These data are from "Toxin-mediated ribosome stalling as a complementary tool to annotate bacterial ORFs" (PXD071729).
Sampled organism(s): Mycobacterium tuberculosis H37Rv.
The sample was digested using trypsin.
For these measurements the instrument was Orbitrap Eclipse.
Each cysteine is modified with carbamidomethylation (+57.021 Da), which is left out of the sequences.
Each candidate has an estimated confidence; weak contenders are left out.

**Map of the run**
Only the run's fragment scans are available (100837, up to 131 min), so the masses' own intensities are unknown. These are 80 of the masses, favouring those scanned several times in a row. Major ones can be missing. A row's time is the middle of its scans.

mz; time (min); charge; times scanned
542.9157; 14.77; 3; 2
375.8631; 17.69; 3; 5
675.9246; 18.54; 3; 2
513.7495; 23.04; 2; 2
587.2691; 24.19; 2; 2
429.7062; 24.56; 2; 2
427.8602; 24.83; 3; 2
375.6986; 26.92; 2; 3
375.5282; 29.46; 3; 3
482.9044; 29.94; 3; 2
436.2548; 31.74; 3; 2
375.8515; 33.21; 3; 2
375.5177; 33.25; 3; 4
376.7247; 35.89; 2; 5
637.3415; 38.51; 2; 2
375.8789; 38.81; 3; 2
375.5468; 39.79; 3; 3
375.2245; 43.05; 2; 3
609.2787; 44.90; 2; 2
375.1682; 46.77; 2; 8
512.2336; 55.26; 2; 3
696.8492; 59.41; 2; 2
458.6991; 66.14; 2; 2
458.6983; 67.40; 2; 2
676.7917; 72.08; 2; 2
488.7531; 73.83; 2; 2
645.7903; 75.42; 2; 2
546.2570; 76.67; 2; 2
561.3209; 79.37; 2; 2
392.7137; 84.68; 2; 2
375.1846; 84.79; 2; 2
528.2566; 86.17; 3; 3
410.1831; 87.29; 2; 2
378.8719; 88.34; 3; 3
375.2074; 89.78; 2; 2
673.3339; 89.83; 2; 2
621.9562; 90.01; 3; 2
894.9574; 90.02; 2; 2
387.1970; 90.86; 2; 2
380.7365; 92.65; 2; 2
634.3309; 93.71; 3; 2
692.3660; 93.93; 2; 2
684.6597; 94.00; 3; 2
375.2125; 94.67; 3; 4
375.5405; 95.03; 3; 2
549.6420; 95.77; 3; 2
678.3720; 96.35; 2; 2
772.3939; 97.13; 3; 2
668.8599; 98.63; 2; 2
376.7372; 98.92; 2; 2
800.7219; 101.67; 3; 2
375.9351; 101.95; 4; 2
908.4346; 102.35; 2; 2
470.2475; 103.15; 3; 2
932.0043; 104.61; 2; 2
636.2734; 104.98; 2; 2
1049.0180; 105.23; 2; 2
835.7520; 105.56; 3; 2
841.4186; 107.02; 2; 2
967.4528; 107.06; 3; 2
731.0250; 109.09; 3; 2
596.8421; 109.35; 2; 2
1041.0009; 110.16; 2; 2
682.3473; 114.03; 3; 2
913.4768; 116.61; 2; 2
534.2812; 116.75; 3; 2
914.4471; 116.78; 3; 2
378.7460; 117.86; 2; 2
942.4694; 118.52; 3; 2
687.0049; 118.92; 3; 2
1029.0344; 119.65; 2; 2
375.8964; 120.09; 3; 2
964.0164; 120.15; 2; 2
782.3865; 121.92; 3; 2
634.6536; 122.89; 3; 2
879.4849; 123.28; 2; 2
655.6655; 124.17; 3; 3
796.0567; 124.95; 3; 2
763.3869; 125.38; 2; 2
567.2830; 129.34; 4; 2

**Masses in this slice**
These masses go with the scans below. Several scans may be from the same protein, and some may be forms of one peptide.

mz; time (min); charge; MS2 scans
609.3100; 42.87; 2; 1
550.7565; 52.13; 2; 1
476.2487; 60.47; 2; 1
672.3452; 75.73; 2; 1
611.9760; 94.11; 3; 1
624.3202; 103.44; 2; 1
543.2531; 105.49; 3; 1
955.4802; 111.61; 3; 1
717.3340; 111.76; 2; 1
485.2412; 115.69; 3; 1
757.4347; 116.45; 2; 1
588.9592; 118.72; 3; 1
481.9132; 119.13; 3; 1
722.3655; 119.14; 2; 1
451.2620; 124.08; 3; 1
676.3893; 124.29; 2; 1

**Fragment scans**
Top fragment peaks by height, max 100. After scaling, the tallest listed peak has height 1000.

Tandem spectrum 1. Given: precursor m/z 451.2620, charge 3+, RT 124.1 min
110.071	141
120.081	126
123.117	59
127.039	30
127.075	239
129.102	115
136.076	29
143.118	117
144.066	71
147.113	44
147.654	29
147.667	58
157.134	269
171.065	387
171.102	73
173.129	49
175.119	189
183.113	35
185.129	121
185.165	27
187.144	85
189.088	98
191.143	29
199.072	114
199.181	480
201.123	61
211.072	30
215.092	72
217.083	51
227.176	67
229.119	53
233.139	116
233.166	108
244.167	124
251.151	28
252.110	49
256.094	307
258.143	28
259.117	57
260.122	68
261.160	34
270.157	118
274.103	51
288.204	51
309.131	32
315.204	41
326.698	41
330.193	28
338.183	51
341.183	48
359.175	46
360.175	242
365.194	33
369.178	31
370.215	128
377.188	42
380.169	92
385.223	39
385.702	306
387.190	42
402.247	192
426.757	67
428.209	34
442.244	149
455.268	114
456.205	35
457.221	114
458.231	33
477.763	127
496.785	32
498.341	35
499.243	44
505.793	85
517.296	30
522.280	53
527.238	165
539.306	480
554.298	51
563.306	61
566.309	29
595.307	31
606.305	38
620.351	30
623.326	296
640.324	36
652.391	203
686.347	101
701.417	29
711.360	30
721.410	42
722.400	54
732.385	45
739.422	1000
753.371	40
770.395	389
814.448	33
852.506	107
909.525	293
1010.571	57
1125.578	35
Proposed sequence: LLDTGISLHNIR (0.99)
What each peak is:
- imm H, 110.071
- y1, 175.119
- a2, 199.181
- b2, 227.176
- internal-DTG-H2O, 256.094
- internal-GIS, 258.143
- y4^2+, 270.157
- internal-DTG, 274.103
- y2, 288.204
- y5^2+, 326.698
- internal-SLH, 338.183
- internal-LHN, 365.194
- y6^2+, 370.215
- y3-NH3, 385.223
- internal-LDTG, 387.190
- y3, 402.247
- y7^2+, 426.757
- y8^2+, 455.268
- y9-H2O^2+, 496.785
- y9^2+, 505.793
- y4-NH3, 522.280
- y4, 539.306
- y10-H2O^2+, 554.298
- y10^2+, 563.306
- y5, 652.391
- y6-H2O, 721.410
- y6-NH3, 722.400
- y6, 739.422
- y7, 852.506
- y8, 909.525
- y9, 1010.571

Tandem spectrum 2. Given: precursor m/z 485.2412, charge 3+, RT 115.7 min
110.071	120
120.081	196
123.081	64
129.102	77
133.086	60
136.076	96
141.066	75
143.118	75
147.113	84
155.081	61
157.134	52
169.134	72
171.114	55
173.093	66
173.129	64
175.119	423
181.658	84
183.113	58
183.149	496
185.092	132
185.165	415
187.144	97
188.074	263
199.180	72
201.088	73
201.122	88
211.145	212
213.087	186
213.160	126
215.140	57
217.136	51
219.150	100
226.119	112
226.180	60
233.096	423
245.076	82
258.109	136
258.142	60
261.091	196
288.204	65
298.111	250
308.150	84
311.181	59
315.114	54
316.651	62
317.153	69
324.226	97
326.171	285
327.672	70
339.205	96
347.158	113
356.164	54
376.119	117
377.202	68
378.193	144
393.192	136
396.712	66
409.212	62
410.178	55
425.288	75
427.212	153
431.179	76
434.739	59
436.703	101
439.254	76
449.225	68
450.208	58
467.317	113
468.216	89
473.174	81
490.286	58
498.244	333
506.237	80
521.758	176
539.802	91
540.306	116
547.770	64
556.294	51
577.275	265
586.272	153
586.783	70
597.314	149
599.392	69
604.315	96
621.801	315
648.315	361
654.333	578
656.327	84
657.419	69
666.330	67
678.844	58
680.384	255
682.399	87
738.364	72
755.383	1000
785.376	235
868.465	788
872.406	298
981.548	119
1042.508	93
Proposed sequence: MEDPILTGVAHDR (0.99)
What each peak is:
- imm H, 110.071
- y1, 175.119
- a2, 233.096
- b2, 261.091
- internal-DPI, 326.171
- y6^2+, 327.672
- b3, 376.119
- y7^2+, 378.193
- y3-NH3, 410.178
- y3, 427.212
- y8^2+, 434.739
- internal-DPIL, 439.254
- b4, 473.174
- y4, 498.244
- y10^2+, 539.802
- y10^2+ M+1, 540.306
- y5, 597.314
- y6, 654.333
- y7-NH3, 738.364
- y7, 755.383
- y8, 868.465
- y9, 981.548

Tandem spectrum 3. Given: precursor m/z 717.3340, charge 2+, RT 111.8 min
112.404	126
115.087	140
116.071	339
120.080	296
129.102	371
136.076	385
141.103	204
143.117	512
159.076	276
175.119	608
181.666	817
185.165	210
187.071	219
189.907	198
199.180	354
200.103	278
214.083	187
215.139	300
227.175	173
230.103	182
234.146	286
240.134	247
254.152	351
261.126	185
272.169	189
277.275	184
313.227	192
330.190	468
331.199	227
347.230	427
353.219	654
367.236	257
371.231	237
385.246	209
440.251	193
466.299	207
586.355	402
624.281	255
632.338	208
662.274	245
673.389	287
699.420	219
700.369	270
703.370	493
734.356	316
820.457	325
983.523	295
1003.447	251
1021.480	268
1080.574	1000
Proposed sequence: unidentified
Part of the spectrum fits: ILQPYFSPAALSK/2 at m/z 717.90, with b2 227.175, y2 234.146, y3 347.230, y6 586.355, y7 673.389, y8 820.457, y9 983.523, y10 1080.574

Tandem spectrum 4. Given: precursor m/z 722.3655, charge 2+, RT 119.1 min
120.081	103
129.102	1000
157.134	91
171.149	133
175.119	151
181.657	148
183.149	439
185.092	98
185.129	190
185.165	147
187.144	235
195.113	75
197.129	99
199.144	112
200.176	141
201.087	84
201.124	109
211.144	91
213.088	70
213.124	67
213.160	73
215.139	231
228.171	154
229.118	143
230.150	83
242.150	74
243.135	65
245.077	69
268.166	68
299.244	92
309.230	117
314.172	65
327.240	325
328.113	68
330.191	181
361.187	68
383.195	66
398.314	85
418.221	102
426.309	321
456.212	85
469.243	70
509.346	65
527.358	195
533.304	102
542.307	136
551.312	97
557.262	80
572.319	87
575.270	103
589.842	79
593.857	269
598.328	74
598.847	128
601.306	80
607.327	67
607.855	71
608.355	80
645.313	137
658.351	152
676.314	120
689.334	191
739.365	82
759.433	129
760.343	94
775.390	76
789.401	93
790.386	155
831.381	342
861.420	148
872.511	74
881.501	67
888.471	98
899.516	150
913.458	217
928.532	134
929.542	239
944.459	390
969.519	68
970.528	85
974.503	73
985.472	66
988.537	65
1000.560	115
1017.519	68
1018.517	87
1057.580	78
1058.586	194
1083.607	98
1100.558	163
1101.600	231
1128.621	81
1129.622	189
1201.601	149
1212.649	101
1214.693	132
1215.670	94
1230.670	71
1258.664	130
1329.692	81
Proposed sequence: ELTGVIADFHGER (0.99)
What each peak is:
- imm F, 120.081
- y1, 175.119
- a2, 215.139
- b2, 243.135
- y3, 361.187
- b4-H2O, 383.195
- y11^2+, 601.306
- y5, 645.313
- y6, 760.343
- y7, 831.381
- y8, 944.459
- y10, 1100.558
- y11, 1201.601
Likely interfering peptide: IAEAEGLQVLGWR/2 at m/z 721.39, with b2 185.129, b3 314.172, y3 418.221, y9 1057.580, y10 1128.621

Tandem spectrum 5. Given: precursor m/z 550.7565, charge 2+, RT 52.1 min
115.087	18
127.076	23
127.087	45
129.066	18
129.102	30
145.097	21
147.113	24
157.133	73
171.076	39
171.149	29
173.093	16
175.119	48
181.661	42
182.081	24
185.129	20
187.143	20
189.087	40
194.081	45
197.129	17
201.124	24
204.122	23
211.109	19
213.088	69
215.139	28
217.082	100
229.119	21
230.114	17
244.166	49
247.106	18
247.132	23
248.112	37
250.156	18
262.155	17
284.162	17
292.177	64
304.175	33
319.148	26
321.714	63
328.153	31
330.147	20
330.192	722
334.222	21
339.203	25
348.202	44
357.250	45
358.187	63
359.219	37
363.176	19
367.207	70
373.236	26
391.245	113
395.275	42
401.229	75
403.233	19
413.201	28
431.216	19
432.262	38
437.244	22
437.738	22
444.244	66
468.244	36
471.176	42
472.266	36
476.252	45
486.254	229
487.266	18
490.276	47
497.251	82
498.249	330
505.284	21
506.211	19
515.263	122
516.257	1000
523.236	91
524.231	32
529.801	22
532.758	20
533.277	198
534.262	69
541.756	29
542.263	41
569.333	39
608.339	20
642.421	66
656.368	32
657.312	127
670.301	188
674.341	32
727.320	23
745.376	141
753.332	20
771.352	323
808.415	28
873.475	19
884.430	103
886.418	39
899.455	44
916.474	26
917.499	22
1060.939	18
Proposed sequence: TDITFTCSR (0.99)
What each peak is:
- y1, 175.119
- a2, 189.087
- b2, 217.082
- y2, 262.155
- b4-H2O, 413.201
- b4, 431.216
- y4-NH3, 506.211
- y4, 523.236
- precursor-H2O^2+, 541.756
- y5, 670.301
- y6-H2O, 753.332
- y6, 771.352
- y7, 884.430

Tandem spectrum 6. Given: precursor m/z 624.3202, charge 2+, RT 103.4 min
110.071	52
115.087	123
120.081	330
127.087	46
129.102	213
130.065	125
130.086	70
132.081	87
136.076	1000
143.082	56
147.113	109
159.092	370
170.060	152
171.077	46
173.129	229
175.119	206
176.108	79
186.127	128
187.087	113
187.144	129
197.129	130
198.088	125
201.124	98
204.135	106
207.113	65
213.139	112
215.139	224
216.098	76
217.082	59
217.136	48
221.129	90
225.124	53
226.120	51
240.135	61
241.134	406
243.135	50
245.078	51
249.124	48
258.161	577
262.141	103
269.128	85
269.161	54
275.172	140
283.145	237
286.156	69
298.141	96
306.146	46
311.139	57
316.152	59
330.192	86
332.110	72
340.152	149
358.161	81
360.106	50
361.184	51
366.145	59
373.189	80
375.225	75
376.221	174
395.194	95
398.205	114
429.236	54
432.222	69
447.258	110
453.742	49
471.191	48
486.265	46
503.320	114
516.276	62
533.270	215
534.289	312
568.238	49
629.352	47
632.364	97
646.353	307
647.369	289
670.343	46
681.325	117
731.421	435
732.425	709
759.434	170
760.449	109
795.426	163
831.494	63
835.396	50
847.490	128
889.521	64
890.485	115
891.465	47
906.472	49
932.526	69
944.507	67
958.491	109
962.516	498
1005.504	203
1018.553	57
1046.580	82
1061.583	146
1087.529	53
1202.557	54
Proposed sequence: ELDMLLTAGER (0.90)
What each peak is:
- y1, 175.119
- a2, 215.139
- b2-H2O, 225.124
- b2, 243.135
- y2-H2O, 286.156
- b3-H2O, 340.152
- b3, 358.161
- y3, 361.184
- y4, 432.222
- b4-H2O, 471.191
- y5, 533.270
- y6, 646.353
- y7, 759.434
- y8, 890.485
- y9, 1005.504
Likely interfering peptide: WVDSLLSATAGK/2 at m/z 624.34, with y1 147.113, y2 204.135, y3 275.172, y4 376.221, y5 447.258, y6 534.289, y9 847.490, y10 962.516, y11 1061.583

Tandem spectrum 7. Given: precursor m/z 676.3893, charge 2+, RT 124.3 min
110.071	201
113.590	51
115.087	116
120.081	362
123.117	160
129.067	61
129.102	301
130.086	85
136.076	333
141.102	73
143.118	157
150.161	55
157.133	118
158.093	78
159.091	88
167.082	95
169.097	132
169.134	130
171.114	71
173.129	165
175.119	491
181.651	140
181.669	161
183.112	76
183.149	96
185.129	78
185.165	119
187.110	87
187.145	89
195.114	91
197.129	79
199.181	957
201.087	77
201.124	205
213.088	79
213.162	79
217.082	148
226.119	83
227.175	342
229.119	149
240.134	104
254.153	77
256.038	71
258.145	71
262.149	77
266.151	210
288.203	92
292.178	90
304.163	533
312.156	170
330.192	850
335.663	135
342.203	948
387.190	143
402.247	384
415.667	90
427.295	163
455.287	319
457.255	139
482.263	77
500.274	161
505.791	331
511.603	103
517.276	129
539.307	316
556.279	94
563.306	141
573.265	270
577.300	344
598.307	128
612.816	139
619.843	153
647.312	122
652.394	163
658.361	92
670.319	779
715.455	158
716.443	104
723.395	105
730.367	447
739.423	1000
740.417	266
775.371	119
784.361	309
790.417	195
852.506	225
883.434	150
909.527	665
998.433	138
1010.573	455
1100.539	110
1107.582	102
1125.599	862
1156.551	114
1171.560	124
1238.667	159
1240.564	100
The same neutral mass as scan 1, in a different charge state and at about the same time. The peaks in common include that scan's y4, y5, y6, y7, y8, y9, y9^2+ and y10^2+.
Proposed sequence: LLDTGISLHNIR (0.99)
What each peak is:
- imm H, 110.071
- internal-GI-CO, 143.118
- y1-NH3, 158.093
- internal-GI, 171.114
- internal-IS-CO, 173.129
- y1, 175.119
- internal-IS-H2O, 183.112
- a2, 199.181
- internal-IS, 201.124
- internal-DT, 217.082
- b2, 227.175
- internal-LD, 229.119
- internal-GIS-H2O, 240.134
- internal-GIS, 258.145
- y2, 288.203
- b3, 342.203
- internal-LDTG, 387.190
- y3, 402.247
- b5-H2O, 482.263
- b5, 500.274
- y9^2+, 505.791
- y4, 539.307
- y10^2+, 563.306
- y11^2+, 619.843
- y5, 652.394
- y6, 739.423
- y7, 852.506
- y8, 909.527
- y9, 1010.573
- y10-H2O, 1107.582
- y10, 1125.599
Likely interfering peptide: LLDLLPPAPVDVNPPGDER/3 at m/z 676.37, with y2 304.163, b4 455.287, y5 573.265, y6 670.319, y7 784.361, y8 883.434

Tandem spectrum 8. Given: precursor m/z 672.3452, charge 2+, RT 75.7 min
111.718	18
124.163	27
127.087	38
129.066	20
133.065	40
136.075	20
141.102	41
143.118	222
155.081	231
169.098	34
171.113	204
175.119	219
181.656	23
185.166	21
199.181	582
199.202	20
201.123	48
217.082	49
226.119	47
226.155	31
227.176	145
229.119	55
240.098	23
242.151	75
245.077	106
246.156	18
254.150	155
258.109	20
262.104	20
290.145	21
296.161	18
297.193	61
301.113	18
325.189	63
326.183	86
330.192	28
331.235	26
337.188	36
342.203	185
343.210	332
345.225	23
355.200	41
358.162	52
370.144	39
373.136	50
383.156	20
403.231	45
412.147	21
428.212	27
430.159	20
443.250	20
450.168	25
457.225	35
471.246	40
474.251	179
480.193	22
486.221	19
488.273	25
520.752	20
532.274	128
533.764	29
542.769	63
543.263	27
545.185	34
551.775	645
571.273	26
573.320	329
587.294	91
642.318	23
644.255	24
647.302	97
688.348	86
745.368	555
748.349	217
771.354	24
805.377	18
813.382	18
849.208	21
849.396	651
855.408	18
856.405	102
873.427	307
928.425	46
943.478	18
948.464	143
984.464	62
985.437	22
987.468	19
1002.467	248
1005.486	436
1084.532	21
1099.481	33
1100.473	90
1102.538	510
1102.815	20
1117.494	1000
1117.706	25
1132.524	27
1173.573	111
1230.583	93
Proposed sequence: AVAPGVTTDELDR (0.99)
What each peak is:
- a2, 143.118
- b2, 171.113
- y1, 175.119
- internal-APG, 226.119
- b3, 242.151
- internal-PGV, 254.150
- y2, 290.145
- internal-VAPG, 325.189
- internal-PGVT, 355.200
- internal-DEL, 358.162
- y3, 403.231
- y4, 532.274
- y10-H2O^2+, 542.769
- y10-NH3^2+, 543.263
- y10^2+, 551.775
- internal-PGVTTD, 571.273
- y11^2+, 587.294
- y5, 647.302
- y6, 748.349
- y7, 849.396
- y8, 948.464
- y9-H2O, 987.468
- y9, 1005.486
- y10-H2O, 1084.532
- y10, 1102.538
- y11, 1173.573
Likely interfering peptide: IIDEQGDVMPAR/2 at m/z 672.34, with b2 227.176, y2 246.156, b3 342.203, y3 343.210, b4 471.246, y4 474.251, y5 573.320, y6 688.348, y7 745.368, b7 771.354, y8 873.427, y9 1002.467, y10 1117.494, y11 1230.583

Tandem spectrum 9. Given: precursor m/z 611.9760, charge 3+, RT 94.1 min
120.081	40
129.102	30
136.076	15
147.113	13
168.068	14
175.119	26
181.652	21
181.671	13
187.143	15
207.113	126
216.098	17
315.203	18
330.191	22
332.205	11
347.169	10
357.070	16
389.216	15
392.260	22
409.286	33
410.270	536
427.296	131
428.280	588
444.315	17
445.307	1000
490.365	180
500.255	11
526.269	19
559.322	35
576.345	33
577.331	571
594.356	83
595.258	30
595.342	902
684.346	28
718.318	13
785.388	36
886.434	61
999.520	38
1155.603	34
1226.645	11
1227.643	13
Proposed sequence: SFTGSQAGVITTGTHGNAK (0.90)
What each peak is:
- imm F, 120.081
- y1-H2O, 129.102
- y1, 147.113
- a2, 207.113
- y4, 389.216
- y10^2+, 500.255
- y5, 526.269
- y7, 684.346
- b8-H2O, 718.318
- y8, 785.388
- y9, 886.434
- y10, 999.520
- y12, 1155.603
- y13, 1226.645
- y13 M+1, 1227.643

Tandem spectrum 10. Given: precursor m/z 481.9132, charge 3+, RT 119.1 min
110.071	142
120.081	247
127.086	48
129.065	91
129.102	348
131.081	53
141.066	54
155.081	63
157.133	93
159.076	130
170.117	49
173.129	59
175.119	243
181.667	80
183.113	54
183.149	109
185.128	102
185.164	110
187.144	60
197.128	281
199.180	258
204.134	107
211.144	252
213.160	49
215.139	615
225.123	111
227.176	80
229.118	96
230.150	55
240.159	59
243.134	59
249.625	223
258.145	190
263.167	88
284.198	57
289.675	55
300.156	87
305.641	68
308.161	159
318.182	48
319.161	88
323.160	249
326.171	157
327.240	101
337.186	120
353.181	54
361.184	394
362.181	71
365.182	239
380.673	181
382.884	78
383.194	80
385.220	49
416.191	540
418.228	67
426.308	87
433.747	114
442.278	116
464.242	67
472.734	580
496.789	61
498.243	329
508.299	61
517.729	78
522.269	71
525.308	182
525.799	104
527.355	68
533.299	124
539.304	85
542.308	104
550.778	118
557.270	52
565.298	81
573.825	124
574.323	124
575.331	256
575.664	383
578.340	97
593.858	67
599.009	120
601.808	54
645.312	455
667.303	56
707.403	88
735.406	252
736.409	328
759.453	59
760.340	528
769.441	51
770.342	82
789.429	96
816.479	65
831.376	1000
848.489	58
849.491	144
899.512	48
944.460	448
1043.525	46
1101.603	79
Same neutral mass as scan 4, at another charge and at about the same time. The peaks in common include that scan's b2, y1, y3, y5, y6, y7 and y8.
Proposed sequence: ELTGVIADFHGER (0.99)
What each peak is:
- imm H, 110.071
- imm F, 120.081
- internal-TG-CO, 131.081
- internal-TG-H2O, 141.066
- internal-IA-CO, 157.133
- internal-TG, 159.076
- y1, 175.119
- internal-IA, 185.128
- internal-VI-CO, 185.164
- internal-VI, 213.160
- a2, 215.139
- b2-H2O, 225.123
- b2, 243.134
- y4^2+, 249.625
- internal-TGV, 258.145
- internal-IAD, 300.156
- y5^2+, 323.160
- b3-H2O, 326.171
- y3, 361.184
- y6^2+, 380.673
- b4-H2O, 383.194
- y7^2+, 416.191
- y8^2+, 472.734
- y4, 498.243
- y9^2+, 522.269
- y10^2+, 550.778
- y5, 645.312
- y6, 760.340
- y7, 831.376
- y8, 944.460
- y9, 1043.525
Likely interfering peptide: ILGIFVDGK/2 at m/z 481.29, with y2 204.134, b2 227.176, b3 284.198, y3 319.161, y4 418.228, y5 565.298, y7 735.406, y8 848.489

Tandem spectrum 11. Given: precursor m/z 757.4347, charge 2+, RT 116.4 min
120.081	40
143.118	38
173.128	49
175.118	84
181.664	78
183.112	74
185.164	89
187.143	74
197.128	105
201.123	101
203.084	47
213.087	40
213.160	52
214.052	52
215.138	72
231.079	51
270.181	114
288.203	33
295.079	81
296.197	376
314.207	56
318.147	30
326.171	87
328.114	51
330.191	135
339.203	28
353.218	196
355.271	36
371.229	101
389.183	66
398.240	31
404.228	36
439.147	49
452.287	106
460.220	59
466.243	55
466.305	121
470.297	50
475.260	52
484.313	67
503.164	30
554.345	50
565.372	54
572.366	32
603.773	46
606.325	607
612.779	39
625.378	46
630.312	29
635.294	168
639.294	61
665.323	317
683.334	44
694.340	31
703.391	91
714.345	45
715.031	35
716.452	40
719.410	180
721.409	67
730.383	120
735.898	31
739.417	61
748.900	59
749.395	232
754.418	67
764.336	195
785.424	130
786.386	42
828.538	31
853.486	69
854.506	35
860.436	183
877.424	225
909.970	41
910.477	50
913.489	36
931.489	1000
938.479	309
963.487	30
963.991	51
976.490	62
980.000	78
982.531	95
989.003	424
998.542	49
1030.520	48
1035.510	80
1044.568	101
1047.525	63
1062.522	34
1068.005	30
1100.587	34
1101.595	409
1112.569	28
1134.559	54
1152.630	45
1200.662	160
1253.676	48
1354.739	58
Proposed sequence: VTIVGLPDIPGYAAK (0.99)
What each peak is:
- a2, 173.128
- b2-H2O, 183.112
- b2, 201.123
- internal-IVG, 270.181
- b3-H2O, 296.197
- b3, 314.207
- internal-PGY, 318.147
- internal-LPD, 326.171
- internal-TIVG, 371.229
- internal-PGYA, 389.183
- b5-H2O, 452.287
- internal-PGYAA, 460.220
- y9^2+, 466.243
- b5, 470.297
- b6-H2O, 565.372
- y6, 606.325
- y7, 719.410
- y9, 931.489
- y10, 1044.568
- y11, 1101.595
- y12, 1200.662
Likely interfering peptide: M[+15.9949]M[+15.9949]TGVGRPQFSAVLECASAAR/3 at m/z 757.69, with y1 175.118, b2 295.079, y4 404.228, y5 475.260, y6 635.294, y7 764.336, y8 877.424, y9 976.490, y10 1047.525, y11 1134.559

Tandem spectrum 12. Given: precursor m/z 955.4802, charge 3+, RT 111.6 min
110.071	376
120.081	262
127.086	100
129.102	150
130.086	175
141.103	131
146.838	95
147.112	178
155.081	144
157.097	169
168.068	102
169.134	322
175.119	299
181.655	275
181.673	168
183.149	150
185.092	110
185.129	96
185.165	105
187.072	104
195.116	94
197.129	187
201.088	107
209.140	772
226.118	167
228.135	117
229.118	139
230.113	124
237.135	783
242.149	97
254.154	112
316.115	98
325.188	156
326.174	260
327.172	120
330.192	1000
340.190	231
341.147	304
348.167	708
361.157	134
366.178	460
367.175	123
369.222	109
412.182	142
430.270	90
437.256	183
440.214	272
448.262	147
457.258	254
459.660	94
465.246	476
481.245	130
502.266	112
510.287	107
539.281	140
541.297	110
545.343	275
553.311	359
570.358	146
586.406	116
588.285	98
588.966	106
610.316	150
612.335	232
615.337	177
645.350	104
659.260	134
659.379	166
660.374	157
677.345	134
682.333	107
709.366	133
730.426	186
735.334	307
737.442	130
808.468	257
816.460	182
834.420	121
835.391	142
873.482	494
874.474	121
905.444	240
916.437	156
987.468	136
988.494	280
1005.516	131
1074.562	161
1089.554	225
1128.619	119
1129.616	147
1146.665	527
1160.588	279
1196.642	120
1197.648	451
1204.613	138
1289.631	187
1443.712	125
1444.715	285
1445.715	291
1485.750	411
Proposed sequence: no confident match
Part of the spectrum fits: HVEVPDQVVAVGDDAMVK/2 at m/z 954.48, with y1 147.112, b2 237.135, b3 366.178, y4 448.262, b4 465.246, y7 735.334, y9 905.444, b10 1074.562, y14 1443.712

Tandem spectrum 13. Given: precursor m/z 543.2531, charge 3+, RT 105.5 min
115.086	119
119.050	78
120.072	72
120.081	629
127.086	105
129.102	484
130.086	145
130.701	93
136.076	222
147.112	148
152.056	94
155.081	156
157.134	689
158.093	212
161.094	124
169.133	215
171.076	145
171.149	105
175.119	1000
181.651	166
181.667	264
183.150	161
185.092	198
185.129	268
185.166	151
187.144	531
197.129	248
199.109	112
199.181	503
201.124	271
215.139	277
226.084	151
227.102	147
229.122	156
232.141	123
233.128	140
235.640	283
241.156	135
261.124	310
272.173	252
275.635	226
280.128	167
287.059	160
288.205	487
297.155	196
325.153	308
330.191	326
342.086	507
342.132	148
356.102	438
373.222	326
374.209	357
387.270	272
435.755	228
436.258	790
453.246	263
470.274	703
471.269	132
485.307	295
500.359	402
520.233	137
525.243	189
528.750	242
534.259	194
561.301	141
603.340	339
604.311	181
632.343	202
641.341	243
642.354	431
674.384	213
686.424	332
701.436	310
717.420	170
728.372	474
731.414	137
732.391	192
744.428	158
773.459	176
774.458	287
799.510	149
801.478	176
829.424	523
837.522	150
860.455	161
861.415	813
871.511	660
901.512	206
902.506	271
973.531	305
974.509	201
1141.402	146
Proposed sequence: no confident match
Part of the spectrum fits: AIKPYLITSGNPPTR/3 at m/z 543.31, with y1 175.119, b2 185.129, y3 373.222, y4 470.274, y6 641.341, b6 686.424, y7 728.372, b7 799.510

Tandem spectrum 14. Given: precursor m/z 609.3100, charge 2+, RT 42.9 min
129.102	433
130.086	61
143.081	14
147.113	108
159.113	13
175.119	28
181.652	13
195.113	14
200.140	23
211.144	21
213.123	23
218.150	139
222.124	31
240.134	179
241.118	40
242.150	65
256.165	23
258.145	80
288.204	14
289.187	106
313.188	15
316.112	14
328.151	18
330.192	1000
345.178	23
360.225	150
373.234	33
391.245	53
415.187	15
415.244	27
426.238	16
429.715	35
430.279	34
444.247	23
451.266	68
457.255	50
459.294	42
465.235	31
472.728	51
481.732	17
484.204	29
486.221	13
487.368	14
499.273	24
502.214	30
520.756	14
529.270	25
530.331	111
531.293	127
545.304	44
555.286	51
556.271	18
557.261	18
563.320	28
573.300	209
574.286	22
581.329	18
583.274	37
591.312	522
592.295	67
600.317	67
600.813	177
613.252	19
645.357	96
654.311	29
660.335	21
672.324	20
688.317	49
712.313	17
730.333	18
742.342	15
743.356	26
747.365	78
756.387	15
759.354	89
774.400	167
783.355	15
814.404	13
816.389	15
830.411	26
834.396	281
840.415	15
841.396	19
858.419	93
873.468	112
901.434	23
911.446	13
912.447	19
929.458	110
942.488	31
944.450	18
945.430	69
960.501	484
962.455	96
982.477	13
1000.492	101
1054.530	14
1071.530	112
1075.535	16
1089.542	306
Proposed sequence: AALQSSDDAALR (0.90)
What each peak is:
- b2, 143.081
- y1, 175.119
- b3, 256.165
- y2, 288.204
- y4, 430.279
- y9-H2O^2+, 472.728
- y9^2+, 481.732
- y10-H2O^2+, 529.270
- y5, 545.304
- y6, 660.335
- y7-NH3, 730.333
- y7, 747.365
- y8-H2O, 816.389
- y8, 834.396
- y9-H2O, 944.450
- y9-NH3, 945.430
- y9, 962.455
- y10, 1075.535
Likely interfering peptide: KESVEDAVAAAK/2 at m/z 609.32, with y1 147.113, y2 218.150, b2 258.145, y3 289.187, b3 345.178, y4 360.225, b4 444.247, y5 459.294, y6 530.331, y7 645.357, b6 688.317, b7 759.354, y8 774.400, b8 858.419, y9 873.468, b9 929.458, y10 960.501, b10 1000.492, b11 1071.530, y11 1089.542

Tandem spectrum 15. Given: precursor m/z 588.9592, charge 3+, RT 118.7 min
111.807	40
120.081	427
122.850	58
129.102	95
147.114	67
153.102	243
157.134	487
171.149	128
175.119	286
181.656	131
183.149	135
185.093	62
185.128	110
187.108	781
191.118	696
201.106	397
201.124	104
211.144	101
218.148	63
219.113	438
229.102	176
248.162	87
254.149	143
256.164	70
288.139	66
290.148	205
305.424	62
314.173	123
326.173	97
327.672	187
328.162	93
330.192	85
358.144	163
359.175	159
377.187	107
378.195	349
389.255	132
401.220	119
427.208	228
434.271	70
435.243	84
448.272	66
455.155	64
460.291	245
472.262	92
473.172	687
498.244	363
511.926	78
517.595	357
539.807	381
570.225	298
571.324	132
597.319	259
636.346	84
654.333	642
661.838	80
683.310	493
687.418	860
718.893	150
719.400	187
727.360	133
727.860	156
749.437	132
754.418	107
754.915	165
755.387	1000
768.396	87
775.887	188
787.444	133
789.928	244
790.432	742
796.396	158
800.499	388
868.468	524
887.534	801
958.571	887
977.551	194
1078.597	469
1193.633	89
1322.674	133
Relative to scan 2, the neutral mass is about 311.15 Da heavier. Shared peaks include that scan's y4, y5, y6, y6^2+, y7, y7^2+, y8 and y10^2+.
Proposed sequence: DVPMEDPILTGVAHDR (0.99)
What each peak is:
- y1, 175.119
- a2, 187.108
- y2, 290.148
- internal-DPI, 326.173
- y6^2+, 327.672
- internal-PME, 358.144
- y7^2+, 378.195
- y3, 427.208
- internal-PMED, 473.172
- y4, 498.244
- y14^3+, 517.595
- y10^2+, 539.807
- internal-PMEDP, 570.225
- y5, 597.319
- y6, 654.333
- y12^2+, 661.838
- internal-PMEDPI, 683.310
- y13^2+, 727.360
- y13^2+ M+1, 727.860
- y7, 755.387
- y14^2+, 775.887
- y8, 868.468
- y10, 1078.597
- y11, 1193.633
- y12, 1322.674
Likely interfering peptide: AFASLVQATLR/2 at m/z 588.84, with b2 219.113, b4 377.187, y3 389.255, y4 460.291, y6 687.418, y7 800.499, y8 887.534, y9 958.571

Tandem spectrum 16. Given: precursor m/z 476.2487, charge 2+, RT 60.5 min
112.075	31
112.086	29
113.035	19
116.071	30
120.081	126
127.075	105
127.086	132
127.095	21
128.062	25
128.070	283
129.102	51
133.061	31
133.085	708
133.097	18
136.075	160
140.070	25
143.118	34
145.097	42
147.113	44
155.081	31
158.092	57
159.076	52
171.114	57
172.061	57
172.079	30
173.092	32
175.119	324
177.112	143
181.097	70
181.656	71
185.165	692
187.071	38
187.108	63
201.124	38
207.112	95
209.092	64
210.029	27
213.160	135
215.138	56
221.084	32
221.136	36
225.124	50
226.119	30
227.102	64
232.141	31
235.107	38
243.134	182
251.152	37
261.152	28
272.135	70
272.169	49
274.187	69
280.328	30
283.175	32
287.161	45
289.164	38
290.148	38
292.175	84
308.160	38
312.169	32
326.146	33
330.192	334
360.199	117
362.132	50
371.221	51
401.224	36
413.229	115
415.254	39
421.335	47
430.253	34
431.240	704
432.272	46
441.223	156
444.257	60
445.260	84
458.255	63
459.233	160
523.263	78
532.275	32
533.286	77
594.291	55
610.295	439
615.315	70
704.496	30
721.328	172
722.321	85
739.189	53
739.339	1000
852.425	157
Proposed sequence: VIESYANR (0.99)
What each peak is:
- imm R-NH3, 112.086
- imm Y, 136.075
- y1-NH3, 158.092
- y1, 175.119
- a2, 185.165
- b2, 213.160
- y2-NH3, 272.135
- y2, 289.164
- y3, 360.199
- y4, 523.263
- y5, 610.295
- y6-H2O, 721.328
- y6, 739.339
- y7, 852.425

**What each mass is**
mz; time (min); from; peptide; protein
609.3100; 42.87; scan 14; AALQSSDDAALR; recN
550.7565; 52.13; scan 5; TDITFTCSR; ask
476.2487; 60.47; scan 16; VIESYANR; map
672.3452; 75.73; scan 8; AVAPGVTTDELDR; map
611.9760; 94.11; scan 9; SFTGSQAGVITTGTHGNAK; ask
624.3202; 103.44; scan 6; ELDMLLTAGER; ask
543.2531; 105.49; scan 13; no label; -
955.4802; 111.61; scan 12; no label; -
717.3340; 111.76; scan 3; no label; -
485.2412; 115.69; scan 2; MEDPILTGVAHDR; ask
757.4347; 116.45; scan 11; VTIVGLPDIPGYAAK; ask
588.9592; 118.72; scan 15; DVPMEDPILTGVAHDR; ask
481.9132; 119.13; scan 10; ELTGVIADFHGER; Rv1830
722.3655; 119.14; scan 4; ELTGVIADFHGER; Rv1830
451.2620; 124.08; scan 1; LLDTGISLHNIR; Rv1830
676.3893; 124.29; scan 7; LLDTGISLHNIR; Rv1830

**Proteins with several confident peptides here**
- Scans 1, 4, 7 and 10: 2 peptides of Uncharacterized HTH-type transcriptional regulator Rv1830 (Rv1830, P9WME5). These scans cover residues 120-131 and 187-199 of its 225 residues.
- Scans 2, 5, 6, 9, 11 and 15: 6 peptides of Aspartokinase (ask, P9WPX3). These scans cover residues 65-75, 94-112, 247-262, 267-281 and 308-316 of its 421 residues.
- Scans 8 and 16: 2 peptides of Methionine aminopeptidase 2 (map, P9WK19). These scans cover residues 67-79 and 186-193 of its 285 residues.